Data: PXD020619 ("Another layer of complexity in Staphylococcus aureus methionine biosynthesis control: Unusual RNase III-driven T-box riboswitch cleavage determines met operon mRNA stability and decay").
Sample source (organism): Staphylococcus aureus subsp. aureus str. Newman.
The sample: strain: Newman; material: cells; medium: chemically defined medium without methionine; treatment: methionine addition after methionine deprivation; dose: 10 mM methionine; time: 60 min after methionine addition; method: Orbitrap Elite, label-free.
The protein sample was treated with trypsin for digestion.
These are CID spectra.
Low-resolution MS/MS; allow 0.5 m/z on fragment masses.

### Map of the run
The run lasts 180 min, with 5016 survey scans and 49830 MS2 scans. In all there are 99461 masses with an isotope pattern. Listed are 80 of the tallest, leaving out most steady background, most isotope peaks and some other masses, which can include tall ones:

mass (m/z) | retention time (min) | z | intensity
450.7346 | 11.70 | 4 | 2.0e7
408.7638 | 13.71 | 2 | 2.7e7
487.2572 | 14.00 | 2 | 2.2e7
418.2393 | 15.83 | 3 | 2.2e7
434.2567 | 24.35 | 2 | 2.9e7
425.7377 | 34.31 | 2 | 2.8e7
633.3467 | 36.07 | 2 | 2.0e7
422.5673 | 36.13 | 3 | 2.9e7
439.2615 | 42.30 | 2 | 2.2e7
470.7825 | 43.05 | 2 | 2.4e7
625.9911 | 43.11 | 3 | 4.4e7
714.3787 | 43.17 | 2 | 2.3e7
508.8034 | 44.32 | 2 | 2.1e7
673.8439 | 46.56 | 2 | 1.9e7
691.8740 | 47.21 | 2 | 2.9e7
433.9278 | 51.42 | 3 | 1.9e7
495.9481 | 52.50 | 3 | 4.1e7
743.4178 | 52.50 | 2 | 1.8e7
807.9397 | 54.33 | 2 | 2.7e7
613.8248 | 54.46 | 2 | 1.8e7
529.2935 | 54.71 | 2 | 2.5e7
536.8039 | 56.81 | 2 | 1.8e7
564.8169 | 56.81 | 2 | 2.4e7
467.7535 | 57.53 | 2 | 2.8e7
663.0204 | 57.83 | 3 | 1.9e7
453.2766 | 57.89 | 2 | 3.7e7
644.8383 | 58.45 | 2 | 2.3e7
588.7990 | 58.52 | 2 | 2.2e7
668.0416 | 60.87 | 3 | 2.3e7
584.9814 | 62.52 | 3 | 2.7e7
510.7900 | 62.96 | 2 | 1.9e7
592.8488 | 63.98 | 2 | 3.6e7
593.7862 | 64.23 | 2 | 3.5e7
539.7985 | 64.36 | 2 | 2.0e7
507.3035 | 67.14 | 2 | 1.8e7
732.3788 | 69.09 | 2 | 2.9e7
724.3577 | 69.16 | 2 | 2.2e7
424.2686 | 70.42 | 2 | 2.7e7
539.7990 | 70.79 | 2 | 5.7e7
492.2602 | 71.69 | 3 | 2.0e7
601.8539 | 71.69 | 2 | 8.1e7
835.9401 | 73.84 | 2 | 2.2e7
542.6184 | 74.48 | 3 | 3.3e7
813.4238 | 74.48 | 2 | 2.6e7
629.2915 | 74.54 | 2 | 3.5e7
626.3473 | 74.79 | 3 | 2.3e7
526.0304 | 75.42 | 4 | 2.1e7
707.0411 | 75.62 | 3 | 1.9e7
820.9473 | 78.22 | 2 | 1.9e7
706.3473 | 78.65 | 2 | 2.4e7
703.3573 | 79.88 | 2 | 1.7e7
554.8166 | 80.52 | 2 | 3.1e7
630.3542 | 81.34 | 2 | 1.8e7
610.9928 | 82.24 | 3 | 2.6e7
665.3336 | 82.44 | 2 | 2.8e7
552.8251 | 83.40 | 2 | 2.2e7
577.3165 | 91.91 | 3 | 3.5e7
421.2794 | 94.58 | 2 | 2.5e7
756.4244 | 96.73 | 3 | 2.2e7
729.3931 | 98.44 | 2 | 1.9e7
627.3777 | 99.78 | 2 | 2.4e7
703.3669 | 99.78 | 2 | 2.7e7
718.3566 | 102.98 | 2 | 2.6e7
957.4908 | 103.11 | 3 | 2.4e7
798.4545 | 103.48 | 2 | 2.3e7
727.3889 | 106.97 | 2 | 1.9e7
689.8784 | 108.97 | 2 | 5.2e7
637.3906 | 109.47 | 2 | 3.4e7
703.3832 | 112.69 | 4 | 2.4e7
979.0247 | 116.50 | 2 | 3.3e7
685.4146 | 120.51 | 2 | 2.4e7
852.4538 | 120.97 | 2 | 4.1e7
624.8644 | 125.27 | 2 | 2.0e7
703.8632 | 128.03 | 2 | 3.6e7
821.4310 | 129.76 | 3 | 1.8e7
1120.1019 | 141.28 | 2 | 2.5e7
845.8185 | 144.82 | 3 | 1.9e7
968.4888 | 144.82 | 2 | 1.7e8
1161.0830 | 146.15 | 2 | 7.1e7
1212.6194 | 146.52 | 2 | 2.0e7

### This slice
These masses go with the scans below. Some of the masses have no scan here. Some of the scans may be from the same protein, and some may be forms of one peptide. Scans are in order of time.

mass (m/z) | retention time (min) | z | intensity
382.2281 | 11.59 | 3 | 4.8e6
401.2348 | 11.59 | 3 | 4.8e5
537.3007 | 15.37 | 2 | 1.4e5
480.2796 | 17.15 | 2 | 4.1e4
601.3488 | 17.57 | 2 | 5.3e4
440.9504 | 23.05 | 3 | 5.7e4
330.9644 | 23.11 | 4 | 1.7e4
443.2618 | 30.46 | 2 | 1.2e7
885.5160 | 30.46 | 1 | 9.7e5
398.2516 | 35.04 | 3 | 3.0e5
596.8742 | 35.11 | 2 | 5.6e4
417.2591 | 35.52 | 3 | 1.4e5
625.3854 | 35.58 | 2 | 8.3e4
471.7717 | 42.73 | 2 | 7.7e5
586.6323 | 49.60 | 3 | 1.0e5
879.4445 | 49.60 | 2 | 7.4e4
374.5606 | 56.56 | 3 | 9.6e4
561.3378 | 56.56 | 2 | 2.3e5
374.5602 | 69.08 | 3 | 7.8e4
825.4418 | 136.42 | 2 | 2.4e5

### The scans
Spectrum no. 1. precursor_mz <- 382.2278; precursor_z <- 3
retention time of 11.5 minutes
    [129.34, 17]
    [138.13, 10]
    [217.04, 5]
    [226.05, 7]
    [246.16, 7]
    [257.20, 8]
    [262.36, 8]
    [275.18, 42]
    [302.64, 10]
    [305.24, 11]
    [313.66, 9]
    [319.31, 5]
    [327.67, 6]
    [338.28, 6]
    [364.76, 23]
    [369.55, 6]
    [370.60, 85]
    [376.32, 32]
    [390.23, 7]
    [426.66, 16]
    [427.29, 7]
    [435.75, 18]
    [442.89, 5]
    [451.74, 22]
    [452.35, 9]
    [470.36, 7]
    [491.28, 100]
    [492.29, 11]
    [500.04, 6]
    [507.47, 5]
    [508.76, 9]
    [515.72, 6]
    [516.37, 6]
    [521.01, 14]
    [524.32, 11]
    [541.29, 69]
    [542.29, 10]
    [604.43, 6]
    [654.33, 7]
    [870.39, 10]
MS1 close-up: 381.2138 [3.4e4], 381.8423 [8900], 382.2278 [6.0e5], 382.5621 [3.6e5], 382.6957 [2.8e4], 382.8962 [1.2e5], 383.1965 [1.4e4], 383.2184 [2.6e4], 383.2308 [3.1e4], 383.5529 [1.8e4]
What each peak is: y2++ at 138.13, y4++ at 246.16, y2-H2O at 257.20, b5-H2O++ at 262.36, y2 at 275.18, y5++ at 302.64, b6++ at 327.67, precursor-H2O+++ at 376.32, y3 at 390.23, b8-H2O++ at 426.66, b8++ at 435.75, y8-H2O++ at 442.89, y8++ at 451.74, b4 at 470.36, y4 at 491.28, y4 M+1 at 492.29, b9++ at 500.04, y9++ at 515.72, b5 at 541.29, b5 M+1 at 542.29, y5 at 604.43, b6 at 654.33, b8 at 870.39
First choice: NKLNALTDKK
Probability correct: 0.99
Alternative assignments: none found
Source protein: Small ribosomal subunit protein uS3 (rpsC, A6QJ86)

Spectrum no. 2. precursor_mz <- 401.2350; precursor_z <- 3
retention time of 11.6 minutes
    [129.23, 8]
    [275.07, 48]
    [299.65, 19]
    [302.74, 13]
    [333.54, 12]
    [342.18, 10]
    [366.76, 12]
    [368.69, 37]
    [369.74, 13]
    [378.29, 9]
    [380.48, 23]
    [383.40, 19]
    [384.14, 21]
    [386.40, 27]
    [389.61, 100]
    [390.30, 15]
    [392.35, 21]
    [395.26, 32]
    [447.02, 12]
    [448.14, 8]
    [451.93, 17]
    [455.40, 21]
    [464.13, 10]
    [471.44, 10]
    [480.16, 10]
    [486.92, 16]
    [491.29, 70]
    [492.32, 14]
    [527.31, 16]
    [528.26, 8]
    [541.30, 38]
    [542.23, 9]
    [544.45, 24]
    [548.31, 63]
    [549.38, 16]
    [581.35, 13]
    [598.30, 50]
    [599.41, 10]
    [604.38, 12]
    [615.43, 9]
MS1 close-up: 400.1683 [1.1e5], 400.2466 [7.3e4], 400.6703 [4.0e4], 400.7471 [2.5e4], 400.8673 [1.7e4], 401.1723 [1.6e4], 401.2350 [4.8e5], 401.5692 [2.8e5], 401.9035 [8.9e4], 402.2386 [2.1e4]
Against scan 1, this peptide measures about 57.02 Da heavier. Shared peaks include that scan's y2, y3, y4, y5, y5++ and y8++. Moved by the same mass: that scan's b4 to 527.31, b5 to 598.30.
What each peak is: y2 at 275.07, b5++ at 299.65, y5++ at 302.74, y3 at 390.30, y8++ at 451.93, b8-H2O++ at 455.40, y4 at 491.29, y4 M+1 at 492.32, b4 at 527.31, b5 at 598.30, b5 M+1 at 599.41, y5 at 604.38
First choice: (cam)-NKLNALTDKK
Probability correct: 0.50
Alternative assignments: NK(cam)LNALTDKK (0.20)
Same sequence; the site is what is uncertain.
Source protein: Small ribosomal subunit protein uS3 (rpsC, A6QJ86), if the peptide is right

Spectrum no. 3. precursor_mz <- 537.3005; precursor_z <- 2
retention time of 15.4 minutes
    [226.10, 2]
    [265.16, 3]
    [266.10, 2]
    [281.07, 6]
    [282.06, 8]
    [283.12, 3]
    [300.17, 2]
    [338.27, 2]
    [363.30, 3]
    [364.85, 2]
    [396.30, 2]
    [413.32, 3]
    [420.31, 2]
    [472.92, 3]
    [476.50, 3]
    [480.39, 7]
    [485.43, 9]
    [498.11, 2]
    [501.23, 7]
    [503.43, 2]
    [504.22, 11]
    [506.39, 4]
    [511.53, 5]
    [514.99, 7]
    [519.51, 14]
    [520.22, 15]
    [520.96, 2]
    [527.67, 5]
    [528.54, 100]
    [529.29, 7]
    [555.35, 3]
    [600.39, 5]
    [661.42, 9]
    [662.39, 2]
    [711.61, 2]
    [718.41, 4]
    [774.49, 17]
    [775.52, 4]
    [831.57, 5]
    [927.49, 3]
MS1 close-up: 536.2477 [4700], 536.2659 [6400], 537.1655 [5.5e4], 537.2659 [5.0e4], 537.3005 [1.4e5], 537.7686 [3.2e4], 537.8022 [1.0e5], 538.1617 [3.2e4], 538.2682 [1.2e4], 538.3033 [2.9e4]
What each peak is: no ion series assigned
First choice: unknown

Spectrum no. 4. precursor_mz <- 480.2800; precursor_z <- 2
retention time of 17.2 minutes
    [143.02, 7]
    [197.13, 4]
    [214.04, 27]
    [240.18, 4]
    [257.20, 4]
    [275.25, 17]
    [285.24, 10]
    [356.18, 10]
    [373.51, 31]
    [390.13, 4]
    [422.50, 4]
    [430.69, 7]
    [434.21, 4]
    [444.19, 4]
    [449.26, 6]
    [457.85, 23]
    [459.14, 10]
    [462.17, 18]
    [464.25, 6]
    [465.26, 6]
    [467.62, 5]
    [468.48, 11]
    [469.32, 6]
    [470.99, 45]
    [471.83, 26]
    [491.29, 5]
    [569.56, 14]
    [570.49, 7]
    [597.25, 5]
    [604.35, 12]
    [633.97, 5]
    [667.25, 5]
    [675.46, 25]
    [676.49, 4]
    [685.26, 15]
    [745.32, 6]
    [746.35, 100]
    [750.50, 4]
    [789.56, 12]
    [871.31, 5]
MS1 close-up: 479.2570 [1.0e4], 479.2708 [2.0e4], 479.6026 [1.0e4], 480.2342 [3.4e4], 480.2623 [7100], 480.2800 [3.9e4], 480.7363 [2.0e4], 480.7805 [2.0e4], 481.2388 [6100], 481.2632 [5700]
Relative to scan 1, this peptide measures about 185.12 Da lighter. Shared peaks include that scan's y2, y3, y4 and y5. Moved by the same mass: that scan's b4 to 285.24 (b2 here), b5 to 356.18 (b3 here), b6 to 469.32 (b4 here), b8 to 685.26 (b6 here).
What each peak is: y2 at 275.25, b2 at 285.24, b3 at 356.18, y3 at 390.13, b4 at 469.32, precursor-H2O++ at 470.99, y4 at 491.29, y5 at 604.35, y6 at 675.46, y6 M+1 at 676.49, b6 at 685.26, y7 at 789.56
First choice: (cam)-LNALTDKK
Probability correct: 0.90
Alternative assignments: none found
Source protein: Small ribosomal subunit protein uS3 (rpsC, A6QJ86)

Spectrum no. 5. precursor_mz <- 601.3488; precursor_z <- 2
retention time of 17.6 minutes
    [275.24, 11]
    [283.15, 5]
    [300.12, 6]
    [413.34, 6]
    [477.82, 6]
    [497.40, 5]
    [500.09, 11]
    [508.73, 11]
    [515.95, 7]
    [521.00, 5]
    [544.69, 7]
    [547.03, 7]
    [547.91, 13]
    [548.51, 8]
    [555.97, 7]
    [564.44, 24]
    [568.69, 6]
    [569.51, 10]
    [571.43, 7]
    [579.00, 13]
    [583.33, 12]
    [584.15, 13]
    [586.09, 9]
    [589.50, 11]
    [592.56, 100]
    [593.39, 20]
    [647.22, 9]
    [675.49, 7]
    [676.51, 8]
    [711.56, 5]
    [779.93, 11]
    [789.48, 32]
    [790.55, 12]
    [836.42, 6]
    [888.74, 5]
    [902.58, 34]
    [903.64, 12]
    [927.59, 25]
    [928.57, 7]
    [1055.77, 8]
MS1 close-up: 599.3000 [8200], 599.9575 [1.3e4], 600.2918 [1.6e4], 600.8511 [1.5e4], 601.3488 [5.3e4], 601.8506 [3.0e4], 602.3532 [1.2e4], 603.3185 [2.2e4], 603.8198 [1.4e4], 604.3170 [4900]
Against scan 1, this peptide measures about 57.02 Da heavier. Shared peaks include that scan's y2 and y9++. Moved by the same mass: scan 1's b6 to 711.56, b8 to 927.59.
What each peak is: y2 at 275.24, b2-NH3 at 283.15, b2 at 300.12, b3 at 413.34, y9++ at 515.95, precursor-H2O++ at 592.56, y6 at 675.49, b6 at 711.56, y7 at 789.48, y7 M+1 at 790.55, y8 at 902.58, y8 M+1 at 903.64, b8 at 927.59, b8 M+1 at 928.57, b9 at 1055.77
First choice: (cam)-NKLNALTDKK
Probability correct: 0.65
Alternative assignments: NK(cam)LNALTDKK (0.05)
Same sequence; the site is what is uncertain.
Source protein: Small ribosomal subunit protein uS3 (rpsC, A6QJ86), if the peptide is right

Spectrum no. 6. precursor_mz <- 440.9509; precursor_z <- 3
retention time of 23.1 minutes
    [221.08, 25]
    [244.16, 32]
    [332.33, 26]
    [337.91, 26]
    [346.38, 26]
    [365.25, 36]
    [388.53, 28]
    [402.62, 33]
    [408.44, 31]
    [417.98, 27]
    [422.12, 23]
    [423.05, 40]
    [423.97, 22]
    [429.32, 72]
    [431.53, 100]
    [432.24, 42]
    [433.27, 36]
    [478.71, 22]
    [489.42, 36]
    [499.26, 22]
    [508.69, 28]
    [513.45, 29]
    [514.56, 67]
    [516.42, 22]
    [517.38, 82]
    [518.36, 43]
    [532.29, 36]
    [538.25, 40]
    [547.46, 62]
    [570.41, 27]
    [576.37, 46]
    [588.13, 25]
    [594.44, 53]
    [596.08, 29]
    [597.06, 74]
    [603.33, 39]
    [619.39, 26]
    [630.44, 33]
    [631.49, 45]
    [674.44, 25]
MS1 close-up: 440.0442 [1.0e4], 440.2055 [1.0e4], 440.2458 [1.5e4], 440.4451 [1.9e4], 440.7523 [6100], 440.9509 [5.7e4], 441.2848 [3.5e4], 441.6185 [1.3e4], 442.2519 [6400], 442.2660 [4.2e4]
What each peak is: y6+++ at 244.16, b6++ at 346.38, b3 or y6++ at 365.25, y3 at 388.53, y7++ at 422.12, y8++ at 478.71, y4-H2O at 499.26, y4 at 517.38, y9++ at 547.46, b10++ or y10-H2O++ at 588.13, y10++ at 597.06, y5 at 630.44
First choice: KVHINVIEIKK
Probability correct: 0.99
Alternative assignments: none found
Source protein: Small ribosomal subunit protein uS3 (rpsC, A6QJ86)

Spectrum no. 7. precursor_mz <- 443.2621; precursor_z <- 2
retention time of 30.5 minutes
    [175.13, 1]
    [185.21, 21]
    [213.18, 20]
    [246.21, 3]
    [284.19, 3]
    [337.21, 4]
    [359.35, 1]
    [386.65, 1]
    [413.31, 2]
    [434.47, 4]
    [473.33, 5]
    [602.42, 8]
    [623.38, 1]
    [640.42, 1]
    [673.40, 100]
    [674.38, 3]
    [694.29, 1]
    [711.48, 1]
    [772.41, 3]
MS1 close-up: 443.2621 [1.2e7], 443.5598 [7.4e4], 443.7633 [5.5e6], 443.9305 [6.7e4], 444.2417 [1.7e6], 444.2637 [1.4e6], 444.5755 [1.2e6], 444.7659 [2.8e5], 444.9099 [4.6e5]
What each peak is: y1 at 175.13, a2 at 185.21, b2 at 213.18, y2 at 246.21, b3 at 284.19, y6++ at 337.21, y3 at 359.35, b4 at 413.31, precursor-H2O++ at 434.47, y4 at 473.33, y5 at 602.42, b6-NH3 at 623.38, b6 at 640.42, y6 at 673.40, y6 M+1 at 674.38, b7 at 711.48, y7 at 772.41
First choice: LVAENIAR
Probability correct: 0.99
Alternative assignments: none found
Source protein: Small ribosomal subunit protein uS3 (rpsC, A6QJ86)

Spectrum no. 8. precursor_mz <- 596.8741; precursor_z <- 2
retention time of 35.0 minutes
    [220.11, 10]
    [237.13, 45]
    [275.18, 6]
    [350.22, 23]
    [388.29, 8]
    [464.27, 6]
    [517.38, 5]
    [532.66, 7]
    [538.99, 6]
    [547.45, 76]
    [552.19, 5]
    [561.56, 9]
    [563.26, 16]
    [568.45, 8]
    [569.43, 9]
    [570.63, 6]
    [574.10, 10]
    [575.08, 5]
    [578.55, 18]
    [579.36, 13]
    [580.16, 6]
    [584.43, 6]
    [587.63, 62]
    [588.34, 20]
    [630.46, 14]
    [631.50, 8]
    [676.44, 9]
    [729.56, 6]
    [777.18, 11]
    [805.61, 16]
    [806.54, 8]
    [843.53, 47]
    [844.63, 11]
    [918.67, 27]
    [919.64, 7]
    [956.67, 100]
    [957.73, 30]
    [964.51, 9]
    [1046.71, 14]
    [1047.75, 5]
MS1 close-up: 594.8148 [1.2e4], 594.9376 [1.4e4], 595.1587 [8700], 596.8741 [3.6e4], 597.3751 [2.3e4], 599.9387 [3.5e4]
Compared with scan 6, the neutral mass is about 128.10 Da lighter. The peaks in common include that scan's y3, y4, y5 and y9++.
What each peak is: b2-NH3 at 220.11, b2 at 237.13, y2 at 275.18, b3 at 350.22, y3 at 388.29, b4 at 464.27, y4 at 517.38, y9++ at 547.45, b5 at 563.26, precursor-H2O++ at 587.63, y5 at 630.46, b6 at 676.44, y6 at 729.56, b7 at 805.61, b7 M+1 at 806.54, y7 at 843.53, y7 M+1 at 844.63, b8 at 918.67, b8 M+1 at 919.64, y8 at 956.67, y8 M+1 at 957.73, b9 at 1046.71, b9 M+1 at 1047.75
First choice: VHINVIEIKK
Probability correct: 0.99
Alternative assignments: none found
Source protein: Small ribosomal subunit protein uS3 (rpsC, A6QJ86)

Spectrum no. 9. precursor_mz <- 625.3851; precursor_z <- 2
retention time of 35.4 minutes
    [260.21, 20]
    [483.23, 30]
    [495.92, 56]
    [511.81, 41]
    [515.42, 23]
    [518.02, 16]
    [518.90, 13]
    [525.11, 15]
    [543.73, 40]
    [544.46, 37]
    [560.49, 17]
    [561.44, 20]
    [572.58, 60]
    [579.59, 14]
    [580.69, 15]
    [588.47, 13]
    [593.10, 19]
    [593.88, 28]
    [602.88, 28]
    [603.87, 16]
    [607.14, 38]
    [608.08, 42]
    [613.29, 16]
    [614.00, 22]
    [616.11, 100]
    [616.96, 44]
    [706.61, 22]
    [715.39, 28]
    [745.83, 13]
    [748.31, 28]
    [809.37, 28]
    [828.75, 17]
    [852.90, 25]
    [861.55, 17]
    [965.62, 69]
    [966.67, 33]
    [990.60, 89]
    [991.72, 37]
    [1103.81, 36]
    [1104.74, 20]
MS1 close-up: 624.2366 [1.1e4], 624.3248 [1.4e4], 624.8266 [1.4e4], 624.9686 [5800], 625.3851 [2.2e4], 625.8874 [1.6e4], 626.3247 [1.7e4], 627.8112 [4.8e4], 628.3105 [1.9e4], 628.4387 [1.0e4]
What each peak is: y2 at 260.21, b8++ at 495.92, y8++ at 511.81, y9++ at 561.44, precursor-H2O++ at 616.11, y6 at 715.39, b6 at 748.31, b7 at 861.55, b8 at 990.60, b8 M+1 at 991.72, b9 at 1103.81, b9 M+1 at 1104.74
First choice: KVH(cam)INVIEIK
Probability correct: 0.20
Alternative assignments: K(cam)VHINVIEIK (0.10); (cam)-KVHINVIEIK (0.05)
Same sequence; the site is what is uncertain.
Source protein: Small ribosomal subunit protein uS3 (rpsC, A6QJ86), if the peptide is right

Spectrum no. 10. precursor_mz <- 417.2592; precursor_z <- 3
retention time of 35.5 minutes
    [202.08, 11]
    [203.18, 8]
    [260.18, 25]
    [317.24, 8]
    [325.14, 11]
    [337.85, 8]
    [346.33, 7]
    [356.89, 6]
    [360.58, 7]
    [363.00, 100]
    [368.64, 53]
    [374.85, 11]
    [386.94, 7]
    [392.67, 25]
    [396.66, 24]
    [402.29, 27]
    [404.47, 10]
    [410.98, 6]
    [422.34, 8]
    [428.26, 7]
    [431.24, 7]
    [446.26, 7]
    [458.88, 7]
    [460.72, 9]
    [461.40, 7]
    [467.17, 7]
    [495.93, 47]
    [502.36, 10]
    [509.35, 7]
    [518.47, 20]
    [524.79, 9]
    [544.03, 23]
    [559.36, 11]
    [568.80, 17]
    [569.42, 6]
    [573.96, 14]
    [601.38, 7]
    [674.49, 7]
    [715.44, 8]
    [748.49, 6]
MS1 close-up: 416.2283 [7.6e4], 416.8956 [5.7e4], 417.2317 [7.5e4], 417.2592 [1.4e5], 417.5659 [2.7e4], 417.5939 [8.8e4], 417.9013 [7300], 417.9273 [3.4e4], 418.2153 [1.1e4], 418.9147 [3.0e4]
What each peak is: y2 at 260.18, b5++ or b8-H2O+++ at 325.14, b9+++ at 368.64, b6++ at 374.85, b3 at 422.34, b7++ at 431.24, b8++ at 495.93, y4 at 502.36, y5 at 601.38, y6 at 715.44, b6 at 748.49
First choice: (cam)-KVHINVIEIK
Probability correct: 0.45
Alternative assignments: KVH(cam)INVIEIK (0.20); K(cam)VHINVIEIK (0.10)
Same sequence; the site is what is uncertain.
Source protein: Small ribosomal subunit protein uS3 (rpsC, A6QJ86), if the peptide is right

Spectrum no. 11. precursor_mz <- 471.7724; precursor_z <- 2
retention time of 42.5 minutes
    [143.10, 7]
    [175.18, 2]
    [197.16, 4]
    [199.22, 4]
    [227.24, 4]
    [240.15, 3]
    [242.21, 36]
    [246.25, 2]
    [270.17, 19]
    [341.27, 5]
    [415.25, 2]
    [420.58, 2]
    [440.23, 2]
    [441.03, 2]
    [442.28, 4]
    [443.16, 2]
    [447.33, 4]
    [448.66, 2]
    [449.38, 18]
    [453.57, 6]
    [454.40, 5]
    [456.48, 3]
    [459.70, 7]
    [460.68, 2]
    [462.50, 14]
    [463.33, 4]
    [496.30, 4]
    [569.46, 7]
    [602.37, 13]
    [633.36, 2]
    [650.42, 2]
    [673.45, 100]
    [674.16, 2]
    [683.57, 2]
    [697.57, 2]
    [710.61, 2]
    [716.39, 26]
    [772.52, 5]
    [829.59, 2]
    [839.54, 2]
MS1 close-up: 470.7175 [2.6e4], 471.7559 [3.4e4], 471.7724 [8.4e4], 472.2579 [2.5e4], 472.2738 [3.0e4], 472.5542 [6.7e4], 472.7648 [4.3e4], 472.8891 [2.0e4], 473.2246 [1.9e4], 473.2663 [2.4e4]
Relative to scan 7, this peptide measures about 57.02 Da heavier. Recurring here: that scan's y1, y2, y5, y6 and y7. Moved by the same mass: scan 7's b2 to 270.17.
What each peak is: a1 at 143.10, y1 at 175.18, a2 at 242.21, y2 at 246.25, b2 at 270.17, a4 at 442.28, precursor-H2O++ at 462.50, y5 at 602.37, y6 at 673.45, y7 at 772.52
First choice: (cam)-LVAENIAR
Probability correct: 0.65
Alternative assignments: none found
Source protein: Small ribosomal subunit protein uS3 (rpsC, A6QJ86), if the peptide is right

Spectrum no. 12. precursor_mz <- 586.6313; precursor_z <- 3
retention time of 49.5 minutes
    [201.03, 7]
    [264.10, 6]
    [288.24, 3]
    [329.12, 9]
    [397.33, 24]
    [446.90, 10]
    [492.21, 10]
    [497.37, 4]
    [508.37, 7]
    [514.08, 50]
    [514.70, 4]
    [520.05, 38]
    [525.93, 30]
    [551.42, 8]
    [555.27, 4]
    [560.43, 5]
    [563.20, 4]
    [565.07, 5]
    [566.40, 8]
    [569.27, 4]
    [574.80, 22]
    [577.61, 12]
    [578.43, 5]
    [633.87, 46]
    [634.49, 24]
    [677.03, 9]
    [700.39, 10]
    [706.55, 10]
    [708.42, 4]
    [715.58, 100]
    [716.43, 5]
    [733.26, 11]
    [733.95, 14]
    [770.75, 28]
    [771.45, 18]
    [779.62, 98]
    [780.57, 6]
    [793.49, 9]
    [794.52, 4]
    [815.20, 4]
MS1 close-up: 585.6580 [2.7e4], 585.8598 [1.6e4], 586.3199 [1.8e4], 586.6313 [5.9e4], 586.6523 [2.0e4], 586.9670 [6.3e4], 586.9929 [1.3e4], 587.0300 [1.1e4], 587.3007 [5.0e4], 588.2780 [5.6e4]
What each peak is: b2 at 201.03, y2 at 288.24, b3 at 329.12, y6++ at 397.33, y7++ at 446.90, b4 at 492.21, y8++ at 497.37, y13+++ at 520.05, y9++ at 525.93, y11++ at 633.87, y12-H2O++ at 706.55, b6 at 708.42, y12++ at 715.58, y13++ at 779.62, y6 at 793.49, y6 M+1 at 794.52
First choice: AEQYSEGTVPLH(cam)TLR
Probability correct: 0.70
Alternative assignments: none found
Source protein: Small ribosomal subunit protein uS3 (rpsC, A6QJ86), if the peptide is right

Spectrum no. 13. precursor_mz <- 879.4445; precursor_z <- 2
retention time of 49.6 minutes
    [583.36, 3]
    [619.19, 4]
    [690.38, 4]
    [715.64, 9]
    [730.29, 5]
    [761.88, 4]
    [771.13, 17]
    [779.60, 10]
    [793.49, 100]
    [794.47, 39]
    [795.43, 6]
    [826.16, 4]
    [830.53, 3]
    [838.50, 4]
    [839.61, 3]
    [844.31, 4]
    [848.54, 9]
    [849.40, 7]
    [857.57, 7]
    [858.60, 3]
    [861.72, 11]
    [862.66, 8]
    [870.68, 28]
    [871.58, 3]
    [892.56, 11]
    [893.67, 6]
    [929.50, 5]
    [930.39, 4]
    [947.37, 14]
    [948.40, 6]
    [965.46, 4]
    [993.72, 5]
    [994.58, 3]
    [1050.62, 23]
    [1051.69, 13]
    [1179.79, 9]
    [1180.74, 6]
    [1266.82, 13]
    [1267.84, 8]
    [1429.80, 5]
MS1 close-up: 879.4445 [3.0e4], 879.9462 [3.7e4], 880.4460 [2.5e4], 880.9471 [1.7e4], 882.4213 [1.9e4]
What each peak is: y4 at 583.36, b6-H2O at 690.38, y12++ at 715.64, y13++ at 779.60, y6 at 793.49, y6 M+1 at 794.47, a8 at 838.50, b8-H2O at 848.54, precursor-H2O++ at 870.68, y7 at 892.56, y7 M+1 at 893.67, b9-H2O at 947.37, b9 at 965.46, y8 at 993.72, y8 M+1 at 994.58, y9 at 1050.62, y9 M+1 at 1051.69, y10 at 1179.79, y10 M+1 at 1180.74, y11 at 1266.82, y11 M+1 at 1267.84, y12 at 1429.80
First choice: AEQYSEGTVPLH(cam)TLR
Probability correct: 0.70
Alternative assignments: none found
Source protein: Small ribosomal subunit protein uS3 (rpsC, A6QJ86), if the peptide is right

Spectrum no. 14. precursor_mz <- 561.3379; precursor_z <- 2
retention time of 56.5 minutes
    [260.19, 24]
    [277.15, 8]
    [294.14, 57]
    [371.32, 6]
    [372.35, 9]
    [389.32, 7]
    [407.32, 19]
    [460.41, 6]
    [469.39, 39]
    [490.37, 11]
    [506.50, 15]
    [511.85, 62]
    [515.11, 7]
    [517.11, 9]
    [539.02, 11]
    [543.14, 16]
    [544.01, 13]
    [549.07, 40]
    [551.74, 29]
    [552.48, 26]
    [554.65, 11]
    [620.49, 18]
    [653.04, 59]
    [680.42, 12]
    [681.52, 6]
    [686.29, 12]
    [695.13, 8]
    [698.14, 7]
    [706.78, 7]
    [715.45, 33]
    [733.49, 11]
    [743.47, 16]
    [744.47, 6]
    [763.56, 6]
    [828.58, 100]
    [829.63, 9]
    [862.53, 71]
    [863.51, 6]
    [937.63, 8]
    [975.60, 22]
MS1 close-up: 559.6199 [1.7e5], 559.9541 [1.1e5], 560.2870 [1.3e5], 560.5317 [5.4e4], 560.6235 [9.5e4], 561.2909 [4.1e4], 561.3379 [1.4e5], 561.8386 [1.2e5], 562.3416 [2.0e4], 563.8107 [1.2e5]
What each peak is: y2 at 260.19, b2-NH3 at 277.15, b2 at 294.14, y3-H2O at 371.32, y3-NH3 at 372.35, b3 at 407.32, y8++ at 511.85, precursor-H2O++ at 552.48, b5 at 620.49, y6 at 715.45, b6 at 733.49, y7 at 828.58, y7 M+1 at 829.63, b7 at 862.53, b7 M+1 at 863.51, b8 at 975.60
First choice: VH(cam)INVIEIK
Probability correct: 0.85
Alternative assignments: none found
Source protein: Small ribosomal subunit protein uS3 (rpsC, A6QJ86)

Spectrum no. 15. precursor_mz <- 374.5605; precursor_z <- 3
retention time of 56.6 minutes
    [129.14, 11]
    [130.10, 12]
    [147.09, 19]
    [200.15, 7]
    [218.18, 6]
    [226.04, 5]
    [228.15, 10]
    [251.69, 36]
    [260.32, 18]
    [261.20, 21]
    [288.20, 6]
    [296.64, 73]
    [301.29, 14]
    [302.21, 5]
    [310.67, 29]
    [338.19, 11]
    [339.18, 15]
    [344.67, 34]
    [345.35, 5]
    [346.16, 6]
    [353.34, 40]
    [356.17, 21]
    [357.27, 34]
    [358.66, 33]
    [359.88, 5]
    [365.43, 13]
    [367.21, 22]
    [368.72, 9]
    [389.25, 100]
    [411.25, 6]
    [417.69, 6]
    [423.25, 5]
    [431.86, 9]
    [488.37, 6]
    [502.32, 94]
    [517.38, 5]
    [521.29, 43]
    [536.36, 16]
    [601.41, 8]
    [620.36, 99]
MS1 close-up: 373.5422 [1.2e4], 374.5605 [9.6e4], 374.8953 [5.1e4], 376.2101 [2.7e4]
What each peak is: a1 or y1-H2O at 129.14, y1-NH3 at 130.10, y1 at 147.09, y4++ at 251.69, y2 at 260.32, b4++ at 261.20, y5++ at 301.29, b5++ at 310.67, b6++ at 367.21, precursor-H2O+++ at 368.72, y3 at 389.25, b7++ at 431.86, b8++ at 488.37, y4 at 502.32, b4 at 521.29, y5 at 601.41, b5 at 620.36
First choice: (cam)-VHINVIEIK
Probability correct: 0.70
Alternative assignments: VH(cam)INVIEIK (0.05)
Same sequence; the site is what is uncertain.
Source protein: Small ribosomal subunit protein uS3 (rpsC, A6QJ86), if the peptide is right

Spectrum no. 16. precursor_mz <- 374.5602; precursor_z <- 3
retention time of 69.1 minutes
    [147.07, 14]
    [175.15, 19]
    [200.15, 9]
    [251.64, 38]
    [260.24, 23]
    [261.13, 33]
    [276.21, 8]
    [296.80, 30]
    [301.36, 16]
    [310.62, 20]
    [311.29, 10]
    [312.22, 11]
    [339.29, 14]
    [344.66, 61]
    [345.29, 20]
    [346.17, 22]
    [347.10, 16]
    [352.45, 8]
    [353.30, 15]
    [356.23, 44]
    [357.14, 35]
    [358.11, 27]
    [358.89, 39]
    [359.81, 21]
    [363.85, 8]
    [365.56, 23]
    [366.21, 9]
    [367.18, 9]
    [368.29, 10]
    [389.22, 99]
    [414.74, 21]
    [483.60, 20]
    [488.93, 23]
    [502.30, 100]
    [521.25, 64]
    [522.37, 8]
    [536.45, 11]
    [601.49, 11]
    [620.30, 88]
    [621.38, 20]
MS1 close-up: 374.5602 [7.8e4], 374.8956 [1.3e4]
What each peak is: y1 at 147.07, y4++ at 251.64, y2 at 260.24, b4++ at 261.13, y5++ at 301.36, b5++ at 310.62, y3 at 389.22, y7++ at 414.74, y8++ at 483.60, y4 at 502.30, b4 at 521.25, b4 M+1 at 522.37, y5 at 601.49, b5 at 620.30, b5 M+1 at 621.38
First choice: (cam)-VHINVIEIK
Probability correct: 0.80
Alternative assignments: VH(cam)INVIEIK (0.05)
Same sequence; the site is what is uncertain.
Source protein: Small ribosomal subunit protein uS3 (rpsC, A6QJ86)

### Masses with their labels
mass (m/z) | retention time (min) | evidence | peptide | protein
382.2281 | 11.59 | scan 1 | NKLNALTDKK | rpsC
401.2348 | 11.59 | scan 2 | (cam)-NKLNALTDKK (uncertain) | rpsC, if the peptide is right
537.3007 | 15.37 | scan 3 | unlabelled | -
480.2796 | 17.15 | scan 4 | (cam)-LNALTDKK | rpsC
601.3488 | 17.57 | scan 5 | (cam)-NKLNALTDKK (uncertain) | rpsC, if the peptide is right
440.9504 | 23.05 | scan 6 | KVHINVIEIKK | rpsC
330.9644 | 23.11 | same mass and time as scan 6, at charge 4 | KVHINVIEIKK | rpsC
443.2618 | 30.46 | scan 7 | LVAENIAR | rpsC
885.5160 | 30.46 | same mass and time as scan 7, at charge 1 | LVAENIAR | rpsC
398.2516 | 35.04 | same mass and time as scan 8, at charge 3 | VHINVIEIKK | rpsC
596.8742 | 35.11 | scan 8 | VHINVIEIKK | rpsC
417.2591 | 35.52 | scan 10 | (cam)-KVHINVIEIK (only a guess) | rpsC, if the peptide is right
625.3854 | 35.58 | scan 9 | KVH(cam)INVIEIK (only a guess) | rpsC, if the peptide is right
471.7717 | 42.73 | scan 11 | (cam)-LVAENIAR (uncertain) | rpsC, if the peptide is right
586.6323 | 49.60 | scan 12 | AEQYSEGTVPLH(cam)TLR (uncertain) | rpsC, if the peptide is right
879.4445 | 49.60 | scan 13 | AEQYSEGTVPLH(cam)TLR (uncertain) | rpsC, if the peptide is right
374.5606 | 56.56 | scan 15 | (cam)-VHINVIEIK (uncertain) | rpsC, if the peptide is right
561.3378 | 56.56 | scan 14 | VH(cam)INVIEIK | rpsC
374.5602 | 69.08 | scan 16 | (cam)-VHINVIEIK (site uncertain) | rpsC
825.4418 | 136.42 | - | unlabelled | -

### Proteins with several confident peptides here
- Scans 1, 4, 6, 7, 8, 14 and 16: 6 peptides of Small ribosomal subunit protein uS3 (rpsC, A6QJ86). These scans cover residues 88-107 and 114-121 of its 217 residues. Scans 2, 5, 9, 10, 11, 12, 13 and 15 may belong here too.